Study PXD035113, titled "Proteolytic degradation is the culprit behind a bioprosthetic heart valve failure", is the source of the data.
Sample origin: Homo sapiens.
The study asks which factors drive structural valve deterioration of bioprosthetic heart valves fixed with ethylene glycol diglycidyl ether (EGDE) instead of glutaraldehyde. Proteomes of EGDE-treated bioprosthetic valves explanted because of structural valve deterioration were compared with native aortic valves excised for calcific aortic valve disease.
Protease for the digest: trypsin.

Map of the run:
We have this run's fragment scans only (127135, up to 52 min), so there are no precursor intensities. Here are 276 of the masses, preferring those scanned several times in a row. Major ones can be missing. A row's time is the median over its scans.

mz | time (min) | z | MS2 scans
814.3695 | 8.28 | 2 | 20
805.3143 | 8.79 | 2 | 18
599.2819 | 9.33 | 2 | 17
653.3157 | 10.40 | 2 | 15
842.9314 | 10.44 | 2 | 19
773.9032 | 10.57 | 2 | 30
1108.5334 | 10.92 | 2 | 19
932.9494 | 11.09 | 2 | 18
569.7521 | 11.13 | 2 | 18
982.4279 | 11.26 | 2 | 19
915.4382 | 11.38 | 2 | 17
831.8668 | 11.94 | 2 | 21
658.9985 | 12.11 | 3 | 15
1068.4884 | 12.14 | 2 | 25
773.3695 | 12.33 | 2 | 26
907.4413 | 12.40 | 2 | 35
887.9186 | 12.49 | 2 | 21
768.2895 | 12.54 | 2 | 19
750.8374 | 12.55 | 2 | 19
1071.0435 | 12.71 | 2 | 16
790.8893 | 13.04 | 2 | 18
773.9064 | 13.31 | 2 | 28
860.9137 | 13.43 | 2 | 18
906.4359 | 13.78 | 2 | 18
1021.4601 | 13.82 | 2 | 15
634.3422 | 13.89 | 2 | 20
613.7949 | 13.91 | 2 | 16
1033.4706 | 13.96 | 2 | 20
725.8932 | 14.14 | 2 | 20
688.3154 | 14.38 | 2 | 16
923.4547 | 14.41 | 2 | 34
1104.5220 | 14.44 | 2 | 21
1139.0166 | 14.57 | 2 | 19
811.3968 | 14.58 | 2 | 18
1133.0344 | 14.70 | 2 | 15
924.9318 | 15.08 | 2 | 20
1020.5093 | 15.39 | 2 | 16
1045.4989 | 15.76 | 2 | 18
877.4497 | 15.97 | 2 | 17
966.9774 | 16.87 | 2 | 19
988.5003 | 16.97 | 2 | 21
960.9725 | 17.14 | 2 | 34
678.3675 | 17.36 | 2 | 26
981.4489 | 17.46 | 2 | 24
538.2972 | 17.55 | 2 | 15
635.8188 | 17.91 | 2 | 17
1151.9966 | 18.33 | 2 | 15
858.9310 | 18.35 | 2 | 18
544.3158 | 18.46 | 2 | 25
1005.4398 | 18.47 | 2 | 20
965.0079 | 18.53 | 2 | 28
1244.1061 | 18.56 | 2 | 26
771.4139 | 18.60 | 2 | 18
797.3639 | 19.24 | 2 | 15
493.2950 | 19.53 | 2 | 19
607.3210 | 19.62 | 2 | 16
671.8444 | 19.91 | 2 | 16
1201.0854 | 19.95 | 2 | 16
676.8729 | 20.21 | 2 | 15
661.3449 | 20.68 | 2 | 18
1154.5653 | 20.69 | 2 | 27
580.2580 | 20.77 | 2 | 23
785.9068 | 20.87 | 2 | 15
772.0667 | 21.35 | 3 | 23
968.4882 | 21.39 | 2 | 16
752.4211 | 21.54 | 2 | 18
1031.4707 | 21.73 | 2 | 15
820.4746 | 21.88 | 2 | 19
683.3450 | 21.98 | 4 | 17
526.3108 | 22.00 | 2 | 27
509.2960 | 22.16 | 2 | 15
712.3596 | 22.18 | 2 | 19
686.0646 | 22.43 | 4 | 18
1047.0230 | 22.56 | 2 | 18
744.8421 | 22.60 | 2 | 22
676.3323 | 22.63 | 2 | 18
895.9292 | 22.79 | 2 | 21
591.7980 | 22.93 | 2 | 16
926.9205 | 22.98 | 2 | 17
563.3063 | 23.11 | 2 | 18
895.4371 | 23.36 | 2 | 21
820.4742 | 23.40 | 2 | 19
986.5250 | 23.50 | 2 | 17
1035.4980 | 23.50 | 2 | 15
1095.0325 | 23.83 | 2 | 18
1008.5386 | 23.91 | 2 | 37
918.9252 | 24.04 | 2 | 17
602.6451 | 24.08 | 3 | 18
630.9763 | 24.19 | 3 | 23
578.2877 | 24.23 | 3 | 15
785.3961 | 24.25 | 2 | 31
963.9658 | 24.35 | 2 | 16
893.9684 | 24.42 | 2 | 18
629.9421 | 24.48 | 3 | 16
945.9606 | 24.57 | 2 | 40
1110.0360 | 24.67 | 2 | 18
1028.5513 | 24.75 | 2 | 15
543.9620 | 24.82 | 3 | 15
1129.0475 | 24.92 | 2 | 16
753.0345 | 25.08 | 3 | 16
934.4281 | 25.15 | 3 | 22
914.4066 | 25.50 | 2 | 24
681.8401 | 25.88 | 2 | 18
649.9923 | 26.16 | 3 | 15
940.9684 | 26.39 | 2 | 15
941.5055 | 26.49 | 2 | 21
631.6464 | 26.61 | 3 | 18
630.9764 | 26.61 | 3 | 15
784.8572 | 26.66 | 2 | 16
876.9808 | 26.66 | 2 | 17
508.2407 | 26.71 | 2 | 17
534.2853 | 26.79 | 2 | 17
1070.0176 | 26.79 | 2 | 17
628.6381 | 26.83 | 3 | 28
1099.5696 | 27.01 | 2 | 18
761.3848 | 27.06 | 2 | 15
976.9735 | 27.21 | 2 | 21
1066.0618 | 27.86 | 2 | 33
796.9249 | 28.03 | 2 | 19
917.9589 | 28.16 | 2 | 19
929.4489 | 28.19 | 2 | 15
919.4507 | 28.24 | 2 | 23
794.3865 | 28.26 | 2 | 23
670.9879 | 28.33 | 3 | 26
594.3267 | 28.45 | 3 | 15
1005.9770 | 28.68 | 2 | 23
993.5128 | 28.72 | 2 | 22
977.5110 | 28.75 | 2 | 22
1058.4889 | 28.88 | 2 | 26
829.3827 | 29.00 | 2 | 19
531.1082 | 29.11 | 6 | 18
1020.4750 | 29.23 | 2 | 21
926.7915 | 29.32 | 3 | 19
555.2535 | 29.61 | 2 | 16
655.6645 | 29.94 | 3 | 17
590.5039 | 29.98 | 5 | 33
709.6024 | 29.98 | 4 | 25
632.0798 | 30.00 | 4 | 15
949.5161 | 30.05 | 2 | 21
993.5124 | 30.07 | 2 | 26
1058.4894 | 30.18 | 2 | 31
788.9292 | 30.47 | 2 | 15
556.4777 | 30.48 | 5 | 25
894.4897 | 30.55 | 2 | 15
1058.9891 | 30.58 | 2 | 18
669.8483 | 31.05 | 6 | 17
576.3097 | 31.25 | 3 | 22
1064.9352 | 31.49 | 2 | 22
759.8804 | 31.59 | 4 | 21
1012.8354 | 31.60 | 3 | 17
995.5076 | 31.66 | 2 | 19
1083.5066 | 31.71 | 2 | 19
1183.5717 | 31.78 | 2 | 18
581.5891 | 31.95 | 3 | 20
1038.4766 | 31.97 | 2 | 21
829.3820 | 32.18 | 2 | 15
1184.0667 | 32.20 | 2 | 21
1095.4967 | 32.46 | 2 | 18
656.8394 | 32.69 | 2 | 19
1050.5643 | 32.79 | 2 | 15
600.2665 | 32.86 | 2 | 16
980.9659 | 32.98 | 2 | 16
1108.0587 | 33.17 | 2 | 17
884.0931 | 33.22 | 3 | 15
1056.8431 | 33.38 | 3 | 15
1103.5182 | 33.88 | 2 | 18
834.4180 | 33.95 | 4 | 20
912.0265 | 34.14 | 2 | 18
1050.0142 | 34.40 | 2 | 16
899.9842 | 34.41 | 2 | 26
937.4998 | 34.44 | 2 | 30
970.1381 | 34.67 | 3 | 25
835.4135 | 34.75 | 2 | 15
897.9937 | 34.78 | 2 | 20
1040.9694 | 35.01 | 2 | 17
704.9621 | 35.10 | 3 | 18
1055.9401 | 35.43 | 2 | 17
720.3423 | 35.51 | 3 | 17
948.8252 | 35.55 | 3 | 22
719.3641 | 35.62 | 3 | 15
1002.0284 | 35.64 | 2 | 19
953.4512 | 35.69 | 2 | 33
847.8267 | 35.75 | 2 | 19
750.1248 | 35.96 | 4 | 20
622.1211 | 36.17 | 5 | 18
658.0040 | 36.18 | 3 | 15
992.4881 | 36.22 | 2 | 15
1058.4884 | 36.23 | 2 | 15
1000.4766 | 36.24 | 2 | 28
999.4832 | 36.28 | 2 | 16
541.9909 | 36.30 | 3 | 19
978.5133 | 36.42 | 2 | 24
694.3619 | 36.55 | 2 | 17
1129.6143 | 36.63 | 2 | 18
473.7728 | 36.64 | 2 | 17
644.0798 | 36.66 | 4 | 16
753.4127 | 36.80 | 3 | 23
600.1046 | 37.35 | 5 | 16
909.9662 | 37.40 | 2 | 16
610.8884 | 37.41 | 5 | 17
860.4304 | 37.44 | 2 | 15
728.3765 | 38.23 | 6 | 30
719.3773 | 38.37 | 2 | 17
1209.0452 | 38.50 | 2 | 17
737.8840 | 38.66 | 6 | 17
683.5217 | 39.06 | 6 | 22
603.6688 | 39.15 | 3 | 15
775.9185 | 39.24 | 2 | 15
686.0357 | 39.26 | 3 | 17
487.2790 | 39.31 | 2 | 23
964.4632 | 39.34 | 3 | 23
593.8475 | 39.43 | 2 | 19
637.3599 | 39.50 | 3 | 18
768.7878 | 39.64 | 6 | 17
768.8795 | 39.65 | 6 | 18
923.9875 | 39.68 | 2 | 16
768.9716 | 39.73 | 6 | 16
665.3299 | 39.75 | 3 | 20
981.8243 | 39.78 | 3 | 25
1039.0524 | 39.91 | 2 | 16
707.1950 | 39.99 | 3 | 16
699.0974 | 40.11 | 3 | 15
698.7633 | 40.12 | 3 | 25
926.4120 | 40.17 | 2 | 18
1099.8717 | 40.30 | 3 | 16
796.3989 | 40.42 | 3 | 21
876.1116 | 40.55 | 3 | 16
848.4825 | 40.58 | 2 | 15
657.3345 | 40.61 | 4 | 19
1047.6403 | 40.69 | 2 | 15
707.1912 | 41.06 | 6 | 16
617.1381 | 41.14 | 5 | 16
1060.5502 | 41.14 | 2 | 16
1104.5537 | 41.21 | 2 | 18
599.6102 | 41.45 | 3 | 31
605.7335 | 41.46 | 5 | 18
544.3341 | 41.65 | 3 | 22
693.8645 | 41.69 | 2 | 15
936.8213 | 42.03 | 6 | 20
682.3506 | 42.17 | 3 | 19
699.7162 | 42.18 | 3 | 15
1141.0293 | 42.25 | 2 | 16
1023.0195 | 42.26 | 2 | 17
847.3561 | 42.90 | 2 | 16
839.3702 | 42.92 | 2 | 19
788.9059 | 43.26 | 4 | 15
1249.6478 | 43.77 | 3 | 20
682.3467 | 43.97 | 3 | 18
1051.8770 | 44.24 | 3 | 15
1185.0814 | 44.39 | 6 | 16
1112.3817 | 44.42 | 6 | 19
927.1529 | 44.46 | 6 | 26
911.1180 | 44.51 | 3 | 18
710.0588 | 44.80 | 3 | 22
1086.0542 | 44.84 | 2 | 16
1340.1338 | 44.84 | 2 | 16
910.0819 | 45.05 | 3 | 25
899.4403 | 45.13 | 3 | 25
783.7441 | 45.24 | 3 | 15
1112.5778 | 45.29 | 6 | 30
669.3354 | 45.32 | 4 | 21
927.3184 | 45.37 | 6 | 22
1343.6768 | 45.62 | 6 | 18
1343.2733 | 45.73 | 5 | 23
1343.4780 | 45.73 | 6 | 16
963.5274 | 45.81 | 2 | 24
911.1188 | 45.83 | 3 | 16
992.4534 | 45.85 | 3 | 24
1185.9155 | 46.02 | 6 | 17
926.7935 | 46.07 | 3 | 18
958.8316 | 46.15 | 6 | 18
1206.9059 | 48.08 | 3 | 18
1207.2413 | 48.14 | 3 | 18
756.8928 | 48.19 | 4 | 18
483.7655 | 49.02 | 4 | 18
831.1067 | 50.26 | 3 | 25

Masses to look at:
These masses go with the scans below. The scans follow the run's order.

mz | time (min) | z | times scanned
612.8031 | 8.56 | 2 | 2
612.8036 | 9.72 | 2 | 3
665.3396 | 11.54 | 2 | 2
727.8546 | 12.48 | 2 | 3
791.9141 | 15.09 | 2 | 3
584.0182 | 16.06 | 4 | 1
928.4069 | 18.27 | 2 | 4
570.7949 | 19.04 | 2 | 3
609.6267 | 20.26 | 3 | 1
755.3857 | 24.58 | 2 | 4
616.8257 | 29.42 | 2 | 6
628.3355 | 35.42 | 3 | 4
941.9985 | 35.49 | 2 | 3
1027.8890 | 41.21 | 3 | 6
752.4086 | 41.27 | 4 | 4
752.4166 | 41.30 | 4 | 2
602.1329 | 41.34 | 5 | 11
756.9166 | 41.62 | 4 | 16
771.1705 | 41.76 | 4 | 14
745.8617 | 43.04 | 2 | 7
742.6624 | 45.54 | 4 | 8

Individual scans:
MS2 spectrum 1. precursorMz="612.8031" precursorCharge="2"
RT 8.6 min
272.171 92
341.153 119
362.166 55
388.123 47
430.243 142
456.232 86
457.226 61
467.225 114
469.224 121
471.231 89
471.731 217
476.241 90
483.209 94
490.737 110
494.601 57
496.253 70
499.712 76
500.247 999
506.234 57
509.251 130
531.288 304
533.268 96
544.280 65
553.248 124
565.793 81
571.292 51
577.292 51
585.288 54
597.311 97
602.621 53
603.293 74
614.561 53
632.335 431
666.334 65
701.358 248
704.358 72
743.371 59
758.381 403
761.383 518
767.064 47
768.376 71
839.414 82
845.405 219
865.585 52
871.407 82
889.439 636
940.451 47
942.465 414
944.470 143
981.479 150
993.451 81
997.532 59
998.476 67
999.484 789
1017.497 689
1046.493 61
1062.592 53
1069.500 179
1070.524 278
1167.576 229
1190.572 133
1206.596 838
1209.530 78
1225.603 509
Assignment: GPAGPSGPAGKDGR[+0.9840]
Certainty: uncertain, 50%
Peak annotations:
467.23	b6
471.73	y10++
500.25	y11++
506.23	b7-H2O
533.27	y5
603.29	b8-H2O
701.36	y7
758.38	y8
845.41	y9
942.47	y10
981.48	y11-H2O
999.48	y11
1070.52	y12
1167.58	y13

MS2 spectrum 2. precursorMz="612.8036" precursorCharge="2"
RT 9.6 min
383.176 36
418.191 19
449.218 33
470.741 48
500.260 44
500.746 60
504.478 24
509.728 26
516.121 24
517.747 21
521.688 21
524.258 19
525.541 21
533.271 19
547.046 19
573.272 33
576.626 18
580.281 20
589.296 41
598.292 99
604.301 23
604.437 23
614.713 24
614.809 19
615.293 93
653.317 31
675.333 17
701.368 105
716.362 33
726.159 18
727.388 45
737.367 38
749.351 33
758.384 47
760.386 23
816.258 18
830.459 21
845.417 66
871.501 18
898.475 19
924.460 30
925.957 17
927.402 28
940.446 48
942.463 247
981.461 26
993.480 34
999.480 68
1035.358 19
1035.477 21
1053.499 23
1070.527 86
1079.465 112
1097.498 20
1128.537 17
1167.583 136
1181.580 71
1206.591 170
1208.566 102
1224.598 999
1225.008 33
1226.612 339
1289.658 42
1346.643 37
Assignment: GPAGPSGPAGKDGR[+0.9840]
Certainty: probable, 85%
Peak annotations:
449.22	b6-H2O
524.26	b7
533.27	y5
604.30	y6
701.37	y7
749.35	b10
758.38	y8
845.42	y9
924.46	y10-H2O
942.46	y10
981.46	y11-H2O
999.48	y11
1053.50	y12-NH3
1070.53	y12
1167.58	y13
1224.60	p

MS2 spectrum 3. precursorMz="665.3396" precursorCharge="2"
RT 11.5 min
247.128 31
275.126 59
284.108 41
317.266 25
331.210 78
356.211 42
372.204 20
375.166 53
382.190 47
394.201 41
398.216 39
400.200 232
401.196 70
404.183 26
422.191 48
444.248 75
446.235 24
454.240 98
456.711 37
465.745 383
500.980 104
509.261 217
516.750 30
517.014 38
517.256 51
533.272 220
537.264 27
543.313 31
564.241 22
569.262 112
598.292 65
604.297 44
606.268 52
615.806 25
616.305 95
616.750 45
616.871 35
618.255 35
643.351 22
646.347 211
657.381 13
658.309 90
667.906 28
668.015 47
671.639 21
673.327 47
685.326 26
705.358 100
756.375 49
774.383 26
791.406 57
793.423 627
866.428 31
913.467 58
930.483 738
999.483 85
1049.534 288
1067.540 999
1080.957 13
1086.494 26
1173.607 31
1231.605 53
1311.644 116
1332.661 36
Assignment: VYHHFISDGVR
Certainty: secure, 99%
Peak annotations:
275.13	internal HH
331.21	y3
372.20	a3
382.19	b3-H2O
400.20	b3
446.24	y4
465.75	y8++
509.26	a4
533.27	y5
537.26	b4
615.81	y10++
646.35	y6
793.42	y7
866.43	b7-H2O
930.48	y8
999.48	b8
1049.53	y9-H2O
1067.54	y9

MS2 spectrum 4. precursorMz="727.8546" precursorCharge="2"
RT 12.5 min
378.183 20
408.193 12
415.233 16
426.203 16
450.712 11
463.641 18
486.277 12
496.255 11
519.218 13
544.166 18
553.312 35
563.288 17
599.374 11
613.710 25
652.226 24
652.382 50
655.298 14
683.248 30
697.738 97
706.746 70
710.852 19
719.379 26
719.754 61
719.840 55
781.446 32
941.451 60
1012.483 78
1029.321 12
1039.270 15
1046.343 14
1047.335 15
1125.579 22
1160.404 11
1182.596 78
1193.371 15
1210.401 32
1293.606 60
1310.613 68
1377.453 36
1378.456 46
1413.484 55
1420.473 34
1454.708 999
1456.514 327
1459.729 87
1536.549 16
Assignment: GSQGLAC[+57.0215]EVSYRK
Certainty: secure, 99%
Peak annotations:
426.20	b5-NH3
496.26	b6-H2O
553.31	y4
563.29	y9++
652.38	y5
941.45	y7
1012.48	y8
1125.58	y9
1182.60	y10
1293.61	y11-NH3
1454.71	p

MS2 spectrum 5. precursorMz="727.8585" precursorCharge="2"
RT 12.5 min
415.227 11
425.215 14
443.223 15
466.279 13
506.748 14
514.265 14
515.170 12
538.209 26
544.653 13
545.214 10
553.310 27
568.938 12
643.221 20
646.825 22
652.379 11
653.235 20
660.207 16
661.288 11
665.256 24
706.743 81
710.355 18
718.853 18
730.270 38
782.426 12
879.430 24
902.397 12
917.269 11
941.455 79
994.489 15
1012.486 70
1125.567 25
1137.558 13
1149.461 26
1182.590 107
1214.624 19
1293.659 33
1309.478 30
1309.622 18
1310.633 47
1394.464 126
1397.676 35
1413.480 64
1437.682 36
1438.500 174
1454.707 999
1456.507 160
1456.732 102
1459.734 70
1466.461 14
The same precursor as scan 4 and at about the same time. Shared peaks include scan 4's y4, y5, y7, y8, y9 and y10.
Assignment: GSQGLAC[+57.0215]EVSYRK
Certainty: secure, 99%
Peak annotations:
415.23	a5
425.22	b5-H2O
443.22	b5
466.28	y3
506.75	y8++
514.27	b6
553.31	y4
646.83	y11-H2O++
652.38	y5
718.85	p-H2O++
902.40	b9
941.46	y7
994.49	y8-H2O
1012.49	y8
1125.57	y9
1182.59	y10
1310.63	y11
1397.68	y12
1454.71	p

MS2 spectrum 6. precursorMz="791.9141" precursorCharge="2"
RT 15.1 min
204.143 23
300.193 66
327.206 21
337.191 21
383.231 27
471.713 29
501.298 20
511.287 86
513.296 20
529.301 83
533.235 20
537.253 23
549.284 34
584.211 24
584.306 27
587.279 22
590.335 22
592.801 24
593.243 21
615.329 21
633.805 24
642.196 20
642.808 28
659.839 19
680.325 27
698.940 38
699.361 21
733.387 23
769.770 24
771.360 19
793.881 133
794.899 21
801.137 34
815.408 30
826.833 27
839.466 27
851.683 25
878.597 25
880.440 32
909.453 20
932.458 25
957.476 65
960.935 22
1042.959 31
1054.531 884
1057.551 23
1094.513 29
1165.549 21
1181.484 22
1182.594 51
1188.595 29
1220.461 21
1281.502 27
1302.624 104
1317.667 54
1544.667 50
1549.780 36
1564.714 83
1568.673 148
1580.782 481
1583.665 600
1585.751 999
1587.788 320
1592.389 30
Assignment: SVLTQPPSASGTPGQR
Certainty: favoured, 80%
Peak annotations:
300.19	b3
383.23	b4-H2O
511.29	b5-H2O
529.30	b5
615.33	y6
633.81	y13-NH3++
957.48	y10
1054.53	y11
1182.59	y12

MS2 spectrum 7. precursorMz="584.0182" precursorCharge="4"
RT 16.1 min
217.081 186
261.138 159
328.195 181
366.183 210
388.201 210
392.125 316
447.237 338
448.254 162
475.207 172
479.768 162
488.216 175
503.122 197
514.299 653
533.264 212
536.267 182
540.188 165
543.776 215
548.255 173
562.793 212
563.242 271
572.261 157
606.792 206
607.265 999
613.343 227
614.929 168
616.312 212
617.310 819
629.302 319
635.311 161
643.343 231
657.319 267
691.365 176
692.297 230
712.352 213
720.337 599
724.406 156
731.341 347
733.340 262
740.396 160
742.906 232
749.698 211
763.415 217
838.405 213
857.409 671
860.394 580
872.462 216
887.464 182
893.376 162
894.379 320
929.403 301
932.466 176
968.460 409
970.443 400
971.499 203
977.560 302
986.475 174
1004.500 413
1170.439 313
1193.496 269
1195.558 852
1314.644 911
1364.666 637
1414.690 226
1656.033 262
Assignment: KC[+57.0215]VDIDEC[+57.0215]TQVQHLC[+57.0215]SQGR
Certainty: secure, 99%
Peak annotations:
261.14	a2
388.20	b3
447.24	y4
488.22	internal C[+57.0215]VDI
606.79	y10++
607.27	y5
616.31	b5
657.32	y11++
720.34	y6
731.34	b6
857.41	y7
860.39	b7
1195.56	y10-NH3

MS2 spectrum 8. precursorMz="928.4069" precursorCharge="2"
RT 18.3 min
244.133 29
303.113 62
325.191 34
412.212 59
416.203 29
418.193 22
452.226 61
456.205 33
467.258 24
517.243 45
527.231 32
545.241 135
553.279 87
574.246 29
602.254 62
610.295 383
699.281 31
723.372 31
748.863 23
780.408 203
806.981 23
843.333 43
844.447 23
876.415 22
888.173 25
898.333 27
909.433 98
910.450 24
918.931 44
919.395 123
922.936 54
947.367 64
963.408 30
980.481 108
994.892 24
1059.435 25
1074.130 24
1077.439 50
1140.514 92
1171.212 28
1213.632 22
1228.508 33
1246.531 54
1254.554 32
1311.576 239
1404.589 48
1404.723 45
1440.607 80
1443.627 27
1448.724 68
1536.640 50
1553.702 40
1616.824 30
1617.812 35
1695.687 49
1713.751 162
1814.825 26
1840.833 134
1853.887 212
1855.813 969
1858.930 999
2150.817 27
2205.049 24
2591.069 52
Assignment: AAC[+57.0215]LEGNC[+57.0215]AEGLGTNYR
Certainty: secure, 99%
Peak annotations:
303.11	b3
416.20	b4
452.23	y3
517.24	a5
527.23	b5-H2O
545.24	b5
553.28	y4
602.25	b6
610.30	y5
699.28	b7-NH3
723.37	y6
780.41	y7
909.43	y8
919.40	p-H2O++
947.37	b9
980.48	y9
1140.51	y10
1228.51	b12-H2O
1246.53	b12
1254.55	y11
1311.58	y12
1404.59	b14
1440.61	y13
1553.70	y14
1713.75	y15
1855.81	p

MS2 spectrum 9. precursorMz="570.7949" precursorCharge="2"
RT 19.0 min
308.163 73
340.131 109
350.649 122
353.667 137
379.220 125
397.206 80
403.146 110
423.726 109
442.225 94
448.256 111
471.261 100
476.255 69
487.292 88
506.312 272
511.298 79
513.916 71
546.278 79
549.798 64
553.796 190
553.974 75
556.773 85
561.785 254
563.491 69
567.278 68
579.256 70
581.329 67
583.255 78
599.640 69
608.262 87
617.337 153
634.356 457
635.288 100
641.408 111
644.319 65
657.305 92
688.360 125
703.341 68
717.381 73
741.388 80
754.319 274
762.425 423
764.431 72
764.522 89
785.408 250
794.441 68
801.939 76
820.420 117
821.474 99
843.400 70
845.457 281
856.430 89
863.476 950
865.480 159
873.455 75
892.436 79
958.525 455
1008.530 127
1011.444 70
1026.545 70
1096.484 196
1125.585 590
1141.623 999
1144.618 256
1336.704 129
Assignment: [+57.0215]-GYTQQLAFR
Certainty: favoured, 80%
Peak annotations:
423.73	y7-NH3++
471.26	internal TQQL
506.31	y4
561.79	p-H2O++
617.34	y5-NH3
634.36	y5
635.29	b5
762.43	y6
845.46	y7-H2O
863.48	y7
1008.53	y8-H2O
1026.55	y8

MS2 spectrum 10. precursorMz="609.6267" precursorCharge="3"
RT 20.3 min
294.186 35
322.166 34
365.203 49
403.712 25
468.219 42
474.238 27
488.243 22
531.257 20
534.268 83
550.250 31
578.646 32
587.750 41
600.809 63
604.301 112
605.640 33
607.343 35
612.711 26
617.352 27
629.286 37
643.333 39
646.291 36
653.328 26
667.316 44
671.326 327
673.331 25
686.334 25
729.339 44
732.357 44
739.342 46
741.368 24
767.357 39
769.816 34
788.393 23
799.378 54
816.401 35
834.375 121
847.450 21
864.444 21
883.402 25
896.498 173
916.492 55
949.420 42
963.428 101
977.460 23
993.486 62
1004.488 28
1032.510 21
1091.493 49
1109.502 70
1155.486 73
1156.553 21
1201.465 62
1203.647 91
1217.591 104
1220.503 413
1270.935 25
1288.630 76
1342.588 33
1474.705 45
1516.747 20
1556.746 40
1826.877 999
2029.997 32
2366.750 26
Assignment: FRTEHYEEQIEAFK
Certainty: secure, 99%
Peak annotations:
294.19	y2
488.24	y8-H2O++
534.27	b4
607.34	y5
643.33	a5
653.33	b5-H2O
667.32	b10++
671.33	b5
767.36	b12++
834.38	b6
864.44	y7
963.43	b7
993.49	y8
1156.55	y9
1826.88	p

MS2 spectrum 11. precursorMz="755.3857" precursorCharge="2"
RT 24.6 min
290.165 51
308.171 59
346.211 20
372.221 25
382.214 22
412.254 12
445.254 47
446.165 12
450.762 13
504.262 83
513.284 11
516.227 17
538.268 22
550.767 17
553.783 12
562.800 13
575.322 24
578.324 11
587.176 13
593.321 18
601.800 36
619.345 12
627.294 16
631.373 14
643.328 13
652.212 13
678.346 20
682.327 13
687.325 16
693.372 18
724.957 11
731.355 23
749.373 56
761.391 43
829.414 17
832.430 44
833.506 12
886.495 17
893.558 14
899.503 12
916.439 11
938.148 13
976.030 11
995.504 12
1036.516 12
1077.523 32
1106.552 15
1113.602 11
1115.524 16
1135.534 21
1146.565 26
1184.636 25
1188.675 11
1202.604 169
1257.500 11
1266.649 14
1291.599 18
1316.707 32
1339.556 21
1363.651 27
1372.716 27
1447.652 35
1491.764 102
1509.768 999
Assignment: HGLPC[+57.0215]LAWASAQAK
Certainty: secure, 99%
Peak annotations:
290.17	b3-H2O
308.17	b3
346.21	y3
538.27	b10-H2O++
575.32	y6
601.80	y11++
678.35	b6
682.33	b13++
731.36	b7-H2O
749.37	b7
761.39	y7
832.43	y8
1146.57	b11-H2O
1202.60	y11
1363.65	b13
1372.72	y13
1509.77	p

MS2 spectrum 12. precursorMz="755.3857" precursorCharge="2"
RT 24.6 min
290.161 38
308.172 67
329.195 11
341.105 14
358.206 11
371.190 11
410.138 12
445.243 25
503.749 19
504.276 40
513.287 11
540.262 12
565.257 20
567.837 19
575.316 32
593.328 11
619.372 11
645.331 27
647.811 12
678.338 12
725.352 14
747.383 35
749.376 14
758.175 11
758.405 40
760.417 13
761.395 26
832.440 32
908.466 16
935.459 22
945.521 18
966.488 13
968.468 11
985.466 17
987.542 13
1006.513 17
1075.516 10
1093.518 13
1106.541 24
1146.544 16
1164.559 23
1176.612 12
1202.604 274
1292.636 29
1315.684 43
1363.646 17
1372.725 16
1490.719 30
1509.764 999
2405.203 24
Same precursor as scan 11 and at about the same time. The peaks in common include scan 11's b6, b7, b13, y6, y7, y8, y11 and y13.
Assignment: HGLPC[+57.0215]LAWASAQAK
Certainty: secure, 99%
Peak annotations:
290.16	b3-H2O
308.17	b3
503.75	b9++
504.28	y5
565.26	b5
575.32	y6
678.34	b6
749.38	b7
761.40	y7
832.44	y8
935.46	b8
945.52	y9
1075.52	b10-H2O
1093.52	b10
1146.54	b11-H2O
1164.56	b11
1202.60	y11
1292.64	b12
1315.68	y12
1363.65	b13
1372.73	y13
1509.76	p

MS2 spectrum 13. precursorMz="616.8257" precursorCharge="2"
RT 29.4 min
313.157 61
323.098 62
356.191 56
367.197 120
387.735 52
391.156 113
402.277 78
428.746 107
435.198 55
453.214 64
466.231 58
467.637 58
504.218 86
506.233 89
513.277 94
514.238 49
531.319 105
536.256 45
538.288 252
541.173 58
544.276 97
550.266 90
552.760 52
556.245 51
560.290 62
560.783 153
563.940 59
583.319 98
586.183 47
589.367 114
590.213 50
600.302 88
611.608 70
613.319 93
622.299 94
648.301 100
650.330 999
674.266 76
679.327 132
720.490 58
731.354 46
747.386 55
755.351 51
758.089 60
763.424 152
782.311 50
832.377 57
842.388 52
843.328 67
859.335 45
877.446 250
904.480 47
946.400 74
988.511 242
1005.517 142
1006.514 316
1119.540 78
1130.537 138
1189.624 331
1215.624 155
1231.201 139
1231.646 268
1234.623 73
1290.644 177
Assignment: INQNLPWGYK
Certainty: secure, 99%
Peak annotations:
356.19	b3
367.20	y3
453.21	b4-NH3
536.26	y4-NH3
560.29	y9++
583.32	b5
650.33	y5
763.42	y6
877.45	y7
1005.52	y8
1119.54	y9

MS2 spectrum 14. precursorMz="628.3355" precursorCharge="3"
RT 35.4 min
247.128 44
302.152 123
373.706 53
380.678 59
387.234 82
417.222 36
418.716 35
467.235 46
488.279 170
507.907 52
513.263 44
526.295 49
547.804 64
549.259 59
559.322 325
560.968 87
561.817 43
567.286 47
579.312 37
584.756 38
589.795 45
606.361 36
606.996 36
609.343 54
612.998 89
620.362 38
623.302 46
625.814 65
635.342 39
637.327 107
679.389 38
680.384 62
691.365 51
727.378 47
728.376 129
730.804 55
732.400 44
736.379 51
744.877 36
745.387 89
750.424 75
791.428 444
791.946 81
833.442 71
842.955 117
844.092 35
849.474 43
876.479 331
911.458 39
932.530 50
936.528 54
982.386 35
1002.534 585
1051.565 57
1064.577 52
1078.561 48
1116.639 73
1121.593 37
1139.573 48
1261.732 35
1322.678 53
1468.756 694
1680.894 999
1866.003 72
Assignment: MAVISEHLGLSWAELAR
Certainty: secure, 99%
Peak annotations:
302.15	b3
488.28	y4
559.32	y5
691.37	y12++
727.38	y6-H2O
728.38	y6-NH3
745.39	y6
791.43	y14++
876.48	y16++
1002.53	y9
1051.57	b10
1468.76	y13
1680.89	y15

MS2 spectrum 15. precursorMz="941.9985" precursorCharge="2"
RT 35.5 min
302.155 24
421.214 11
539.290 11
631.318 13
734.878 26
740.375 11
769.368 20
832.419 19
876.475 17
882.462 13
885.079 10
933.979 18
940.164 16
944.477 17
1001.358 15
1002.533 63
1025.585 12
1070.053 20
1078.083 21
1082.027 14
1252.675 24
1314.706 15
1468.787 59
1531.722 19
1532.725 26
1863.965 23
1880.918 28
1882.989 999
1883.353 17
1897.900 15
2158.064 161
Same neutral mass as scan 14, in a different charge state and at about the same time. The peaks in common include scan 14's b3, y9 and y16++.
Assignment: MAVISEHLGLSWAELAR
Certainty: probable, 90%
Peak annotations:
302.16	b3
631.32	b6
734.88	y13++
832.42	y7
876.48	y16++
1002.53	y9
1252.68	y11
1882.99	p

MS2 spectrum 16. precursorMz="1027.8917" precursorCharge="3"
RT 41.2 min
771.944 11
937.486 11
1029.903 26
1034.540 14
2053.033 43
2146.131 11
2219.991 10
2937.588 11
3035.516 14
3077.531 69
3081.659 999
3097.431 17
Assignment: LLSHC[+57.0215]LLVTLAAHLPAEFTPAVH[+57.0215]ASLDK
Certainty: outside chance, 20%
Other contenders: LLSHC[+57.0215]LLVTLAAHLPAEFTPAVHASLD[+57.0215]K, outside chance, 10%; LLSHC[+57.0215]LLVTLAAHLPAE[+57.0215]FTPAVHASLDK, outside chance, 5%
The doubt is over which residue is modified.
Peak annotations, assuming the first:
771.94	b14++
2146.13	y20
3081.66	p

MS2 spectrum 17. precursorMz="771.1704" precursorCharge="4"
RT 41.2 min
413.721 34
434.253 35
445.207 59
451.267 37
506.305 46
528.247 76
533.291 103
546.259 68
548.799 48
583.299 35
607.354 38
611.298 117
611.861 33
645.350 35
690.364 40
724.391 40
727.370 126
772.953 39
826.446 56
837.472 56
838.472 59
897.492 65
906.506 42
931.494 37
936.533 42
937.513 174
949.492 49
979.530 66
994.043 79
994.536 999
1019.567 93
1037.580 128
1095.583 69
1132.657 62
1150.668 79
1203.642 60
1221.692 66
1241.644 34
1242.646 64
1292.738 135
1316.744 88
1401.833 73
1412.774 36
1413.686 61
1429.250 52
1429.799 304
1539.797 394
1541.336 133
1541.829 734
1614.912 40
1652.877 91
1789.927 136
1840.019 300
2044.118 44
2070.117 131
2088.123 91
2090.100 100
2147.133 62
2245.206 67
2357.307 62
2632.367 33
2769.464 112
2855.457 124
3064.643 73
Assignment: LLSHC[+57.0215]LLVTLAAHLPAEFTPAVH[+57.0215]ASLDK
Certainty: probable, 90%
Peak annotations:
413.72	y7++
445.21	internal PAEF
451.27	b4
533.29	y5
546.26	internal PAEFT
583.30	a5
611.30	b5
724.39	b6
727.37	y6
826.45	y7
837.47	b7
838.47	b7 isotope
897.49	y8
936.53	b8
994.04	b18++
994.54	y9
1019.57	b9-H2O
1037.58	b9
1095.58	y10
1132.66	b10-H2O
1150.67	b10
1221.69	b11
1242.65	y11
1292.74	b12
1429.80	b13
1539.80	y14
1541.34	p++
1652.88	y15
1789.93	y16
1840.02	b17
2070.12	b19-H2O
2088.12	b19
2245.21	y21
2855.46	y26

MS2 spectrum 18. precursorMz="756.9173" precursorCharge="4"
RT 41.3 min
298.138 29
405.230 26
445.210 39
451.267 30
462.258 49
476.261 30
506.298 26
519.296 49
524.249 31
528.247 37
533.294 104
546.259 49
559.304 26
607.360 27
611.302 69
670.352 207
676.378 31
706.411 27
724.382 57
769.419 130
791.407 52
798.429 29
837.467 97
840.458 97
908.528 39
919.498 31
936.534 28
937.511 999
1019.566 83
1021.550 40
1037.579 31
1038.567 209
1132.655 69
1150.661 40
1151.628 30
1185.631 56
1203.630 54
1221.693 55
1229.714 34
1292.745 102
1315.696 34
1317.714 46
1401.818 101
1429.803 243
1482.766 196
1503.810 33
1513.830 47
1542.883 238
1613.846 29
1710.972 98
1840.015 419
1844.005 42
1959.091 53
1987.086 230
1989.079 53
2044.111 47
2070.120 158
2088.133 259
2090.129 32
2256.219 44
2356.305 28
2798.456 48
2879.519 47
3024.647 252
Compared with scan 17, this peptide measures about 57.01 Da lighter. Recurring here: that scan's b9, b10, b11, b12, b13, b17, b19 and y5. Moved by the same mass: that scan's y6 to 670.35, y7 to 769.42, y9 to 937.51, y10 to 1038.57, y11 to 1185.63.
Assignment: LLSHC[+57.0215]LLVTLAAHLPAEFTPAVHASLDK
Certainty: secure, 99%
Peak annotations:
298.14	internal PAE
445.21	internal PAEF
451.27	b4
462.26	y4
476.26	internal PAVHA
519.30	b9++
533.29	y5
546.26	internal PAEFT
611.30	b5
670.35	y6
724.38	b6
769.42	y7
798.43	y15++
837.47	b7
840.46	y8
919.50	y9-H2O
936.53	b8
937.51	y9
1019.57	b9-H2O
1037.58	b9
1038.57	y10
1132.66	b10-H2O
1150.66	b10
1185.63	y11
1221.69	b11
1292.75	b12
1429.80	b13
1482.77	y14
1542.88	b14
1710.97	b16
1840.02	b17
1959.09	a18
1987.09	b18
2070.12	b19-H2O
2088.13	b19
2256.22	b21
2798.46	y26
3024.65	p

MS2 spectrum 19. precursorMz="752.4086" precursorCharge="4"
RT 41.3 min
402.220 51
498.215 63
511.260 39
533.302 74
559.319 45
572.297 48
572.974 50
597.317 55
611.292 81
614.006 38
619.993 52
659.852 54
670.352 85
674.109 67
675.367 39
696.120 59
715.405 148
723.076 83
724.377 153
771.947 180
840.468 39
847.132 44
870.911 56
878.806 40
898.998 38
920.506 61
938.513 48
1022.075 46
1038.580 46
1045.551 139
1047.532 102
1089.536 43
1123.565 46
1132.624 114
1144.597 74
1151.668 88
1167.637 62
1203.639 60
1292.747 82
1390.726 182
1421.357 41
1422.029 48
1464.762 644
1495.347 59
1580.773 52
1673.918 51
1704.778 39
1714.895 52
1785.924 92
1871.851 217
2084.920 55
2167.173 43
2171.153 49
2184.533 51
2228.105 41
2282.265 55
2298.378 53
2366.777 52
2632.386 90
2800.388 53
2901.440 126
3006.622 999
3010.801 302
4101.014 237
Assignment: LLSHC[+57.0215]LLVTLAAHLPAEFT[-18.0106]PAVHASLDK
Certainty: outside chance, 35%
Peak annotations:
498.22	internal LSHC[+57.0215]
533.30	y5
572.30	y16+++
611.29	b5
614.01	b17+++
670.35	y6
674.11	y25++++
715.41	b13++
723.08	b20+++
724.38	b6
771.95	b14++
840.47	y8
920.51	b17++
1167.64	y11
1292.75	b12
1390.73	y26++
1464.76	y14
1714.90	y16
1785.92	y17
2167.17	b20
2632.39	b25
3006.62	p

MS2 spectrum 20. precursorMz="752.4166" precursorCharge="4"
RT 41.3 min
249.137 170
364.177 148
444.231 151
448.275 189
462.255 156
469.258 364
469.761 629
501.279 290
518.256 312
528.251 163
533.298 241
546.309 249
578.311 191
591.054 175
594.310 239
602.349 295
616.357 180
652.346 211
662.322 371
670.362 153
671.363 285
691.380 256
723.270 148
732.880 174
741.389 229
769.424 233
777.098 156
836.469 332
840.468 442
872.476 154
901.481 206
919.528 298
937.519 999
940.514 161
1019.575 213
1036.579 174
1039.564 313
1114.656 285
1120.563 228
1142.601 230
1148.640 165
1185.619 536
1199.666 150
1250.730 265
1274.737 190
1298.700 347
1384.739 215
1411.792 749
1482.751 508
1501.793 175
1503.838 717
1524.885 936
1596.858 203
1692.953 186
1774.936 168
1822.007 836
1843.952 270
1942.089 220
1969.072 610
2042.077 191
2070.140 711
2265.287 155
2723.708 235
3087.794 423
Against scan 18, the neutral mass is about 18.00 Da lighter. Recurring here: scan 18's y4, y5, y6, y7, y8, y9, y11 and y14. Shifted by that mass: that scan's b9 to 1019.58, b12 to 1274.74, b13 to 1411.79, b14 to 1524.89, b16 to 1692.95.
Assignment: LLSHC[+57.0215]LLVT[-18.0106]LAAHLPAEFTPAVHASLDK
Certainty: uncertain, 50%
Other contenders: LLS[-18.0106]HC[+57.0215]LLVTLAAHLPAEFTPAVHASLDK, outside chance, 30%
The doubt is over which residue is modified.
Peak annotations, assuming the first:
462.26	y4
469.26	y9++
501.28	b9-H2O++
533.30	y5
578.31	y16+++
602.35	b11++
652.35	y6-H2O
670.36	y6
732.88	y14-H2O++
769.42	y7
840.47	y8
937.52	y9
1019.58	b9
1114.66	b10-H2O
1185.62	y11
1274.74	b12
1411.79	b13
1482.75	y14
1524.89	b14
1692.95	b16
1822.01	b17
1969.07	b18
2070.14	b19

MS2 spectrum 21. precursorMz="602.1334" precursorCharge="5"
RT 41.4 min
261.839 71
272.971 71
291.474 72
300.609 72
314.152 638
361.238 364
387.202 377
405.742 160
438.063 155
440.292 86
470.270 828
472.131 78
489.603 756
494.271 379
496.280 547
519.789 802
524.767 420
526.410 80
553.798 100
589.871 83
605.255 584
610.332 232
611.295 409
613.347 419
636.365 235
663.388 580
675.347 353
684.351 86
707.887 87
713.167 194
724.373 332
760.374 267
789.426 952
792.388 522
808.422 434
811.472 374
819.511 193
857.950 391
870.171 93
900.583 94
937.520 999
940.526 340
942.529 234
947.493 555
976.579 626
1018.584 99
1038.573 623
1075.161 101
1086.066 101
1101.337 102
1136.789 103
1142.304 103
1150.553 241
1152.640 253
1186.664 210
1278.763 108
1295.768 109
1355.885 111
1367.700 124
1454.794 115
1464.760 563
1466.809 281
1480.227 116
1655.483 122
Assignment: LLSHC[+57.0215]LLVTLAAHLPAE[-18.0106]FTPAVHASLDK
Certainty: outside chance, 35%
Peak annotations:
519.79	y10++
611.30	b5
675.35	y13-H2O++
684.35	y13++
724.37	b6
789.43	y15++
811.47	b15-H2O++
857.95	y16++
937.52	y9
1038.57	y10
1367.70	y13
1464.76	y14

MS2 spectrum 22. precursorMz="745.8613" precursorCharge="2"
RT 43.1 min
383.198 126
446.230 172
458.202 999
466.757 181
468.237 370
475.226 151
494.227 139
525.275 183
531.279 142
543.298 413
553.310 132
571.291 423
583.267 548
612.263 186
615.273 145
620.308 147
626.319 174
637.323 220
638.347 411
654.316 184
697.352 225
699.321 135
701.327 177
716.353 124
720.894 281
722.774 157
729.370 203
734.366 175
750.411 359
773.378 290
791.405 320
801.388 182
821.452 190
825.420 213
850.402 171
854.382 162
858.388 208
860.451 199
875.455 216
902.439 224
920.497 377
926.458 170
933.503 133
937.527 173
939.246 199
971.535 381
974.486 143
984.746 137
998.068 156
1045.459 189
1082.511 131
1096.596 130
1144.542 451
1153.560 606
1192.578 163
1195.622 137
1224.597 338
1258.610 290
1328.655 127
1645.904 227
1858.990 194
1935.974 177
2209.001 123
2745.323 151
Assignment: DVWGIEGPIDAAFT
Certainty: secure, 99%
Peak annotations:
383.20	internal GPID
458.20	b4
543.30	a5
571.29	b5
637.32	y6
716.35	y7-H2O
734.37	y7
773.38	y8-H2O
791.41	y8
902.44	y9-H2O
1082.51	b10
1153.56	b11
1224.60	b12
1258.61	y12-H2O

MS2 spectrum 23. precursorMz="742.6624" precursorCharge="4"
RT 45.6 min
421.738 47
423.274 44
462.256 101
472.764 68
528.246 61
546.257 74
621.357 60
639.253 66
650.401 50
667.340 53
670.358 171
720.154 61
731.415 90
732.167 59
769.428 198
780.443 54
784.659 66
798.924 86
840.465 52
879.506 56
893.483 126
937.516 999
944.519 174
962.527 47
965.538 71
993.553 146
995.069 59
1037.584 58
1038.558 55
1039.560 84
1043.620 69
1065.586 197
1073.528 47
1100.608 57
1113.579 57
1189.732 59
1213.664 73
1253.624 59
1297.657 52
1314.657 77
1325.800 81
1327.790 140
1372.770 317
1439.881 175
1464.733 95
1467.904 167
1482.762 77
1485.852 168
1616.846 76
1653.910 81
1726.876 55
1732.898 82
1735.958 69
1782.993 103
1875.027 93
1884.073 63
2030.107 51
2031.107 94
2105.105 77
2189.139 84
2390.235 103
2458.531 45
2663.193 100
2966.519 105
Relative to scan 18, the neutral mass is about 57.02 Da lighter. Recurring here: that scan's y4, y6, y7, y8, y9, y10 and y14. Shifted by that mass: scan 18's b7 to 780.44, b8 to 879.51, b13 to 1372.77, b14 to 1485.85, b17 to 1782.99.
Assignment: LLSHCLLVTLAAHLPAEFTPAVHASLDK
Certainty: probable, 90%
Peak annotations:
462.26	y4
546.26	internal PAEFT
670.36	y6
769.43	y7
780.44	b7
840.47	y8
879.51	b8
893.48	y17-H2O++
937.52	y9
965.54	b18++
1038.56	y10
1297.66	y12-NH3
1314.66	y12
1372.77	b13
1464.73	y14-H2O
1482.76	y14
1485.85	b14
1732.90	y16
1782.99	b17
2031.11	b19

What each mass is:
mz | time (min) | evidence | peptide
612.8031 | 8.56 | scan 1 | GPAGPSGPAGKDGR[+0.9840] (uncertain)
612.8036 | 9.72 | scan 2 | GPAGPSGPAGKDGR[+0.9840]
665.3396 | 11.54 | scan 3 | VYHHFISDGVR
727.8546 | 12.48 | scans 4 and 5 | GSQGLAC[+57.0215]EVSYRK
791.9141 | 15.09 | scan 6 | SVLTQPPSASGTPGQR (uncertain)
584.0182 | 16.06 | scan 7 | KC[+57.0215]VDIDEC[+57.0215]TQVQHLC[+57.0215]SQGR
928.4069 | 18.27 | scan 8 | AAC[+57.0215]LEGNC[+57.0215]AEGLGTNYR
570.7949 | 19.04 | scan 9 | [+57.0215]-GYTQQLAFR (uncertain)
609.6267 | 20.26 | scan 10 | FRTEHYEEQIEAFK
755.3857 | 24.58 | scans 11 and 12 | HGLPC[+57.0215]LAWASAQAK
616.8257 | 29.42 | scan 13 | INQNLPWGYK
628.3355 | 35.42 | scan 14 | MAVISEHLGLSWAELAR
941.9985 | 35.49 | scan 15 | MAVISEHLGLSWAELAR
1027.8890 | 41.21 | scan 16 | LLSHC[+57.0215]LLVTLAAHLPAEFTPAVH[+57.0215]ASLDK (only a guess)
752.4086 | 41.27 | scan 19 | LLSHC[+57.0215]LLVTLAAHLPAEFT[-18.0106]PAVHASLDK (only a guess)
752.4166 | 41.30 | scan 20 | LLSHC[+57.0215]LLVT[-18.0106]LAAHLPAEFTPAVHASLDK (site uncertain)
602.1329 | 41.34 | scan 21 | LLSHC[+57.0215]LLVTLAAHLPAE[-18.0106]FTPAVHASLDK (only a guess)
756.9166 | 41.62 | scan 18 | LLSHC[+57.0215]LLVTLAAHLPAEFTPAVHASLDK
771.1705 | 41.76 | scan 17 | LLSHC[+57.0215]LLVTLAAHLPAEFTPAVH[+57.0215]ASLDK
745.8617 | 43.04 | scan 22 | DVWGIEGPIDAAFT
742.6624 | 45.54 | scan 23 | LLSHCLLVTLAAHLPAEFTPAVHASLDK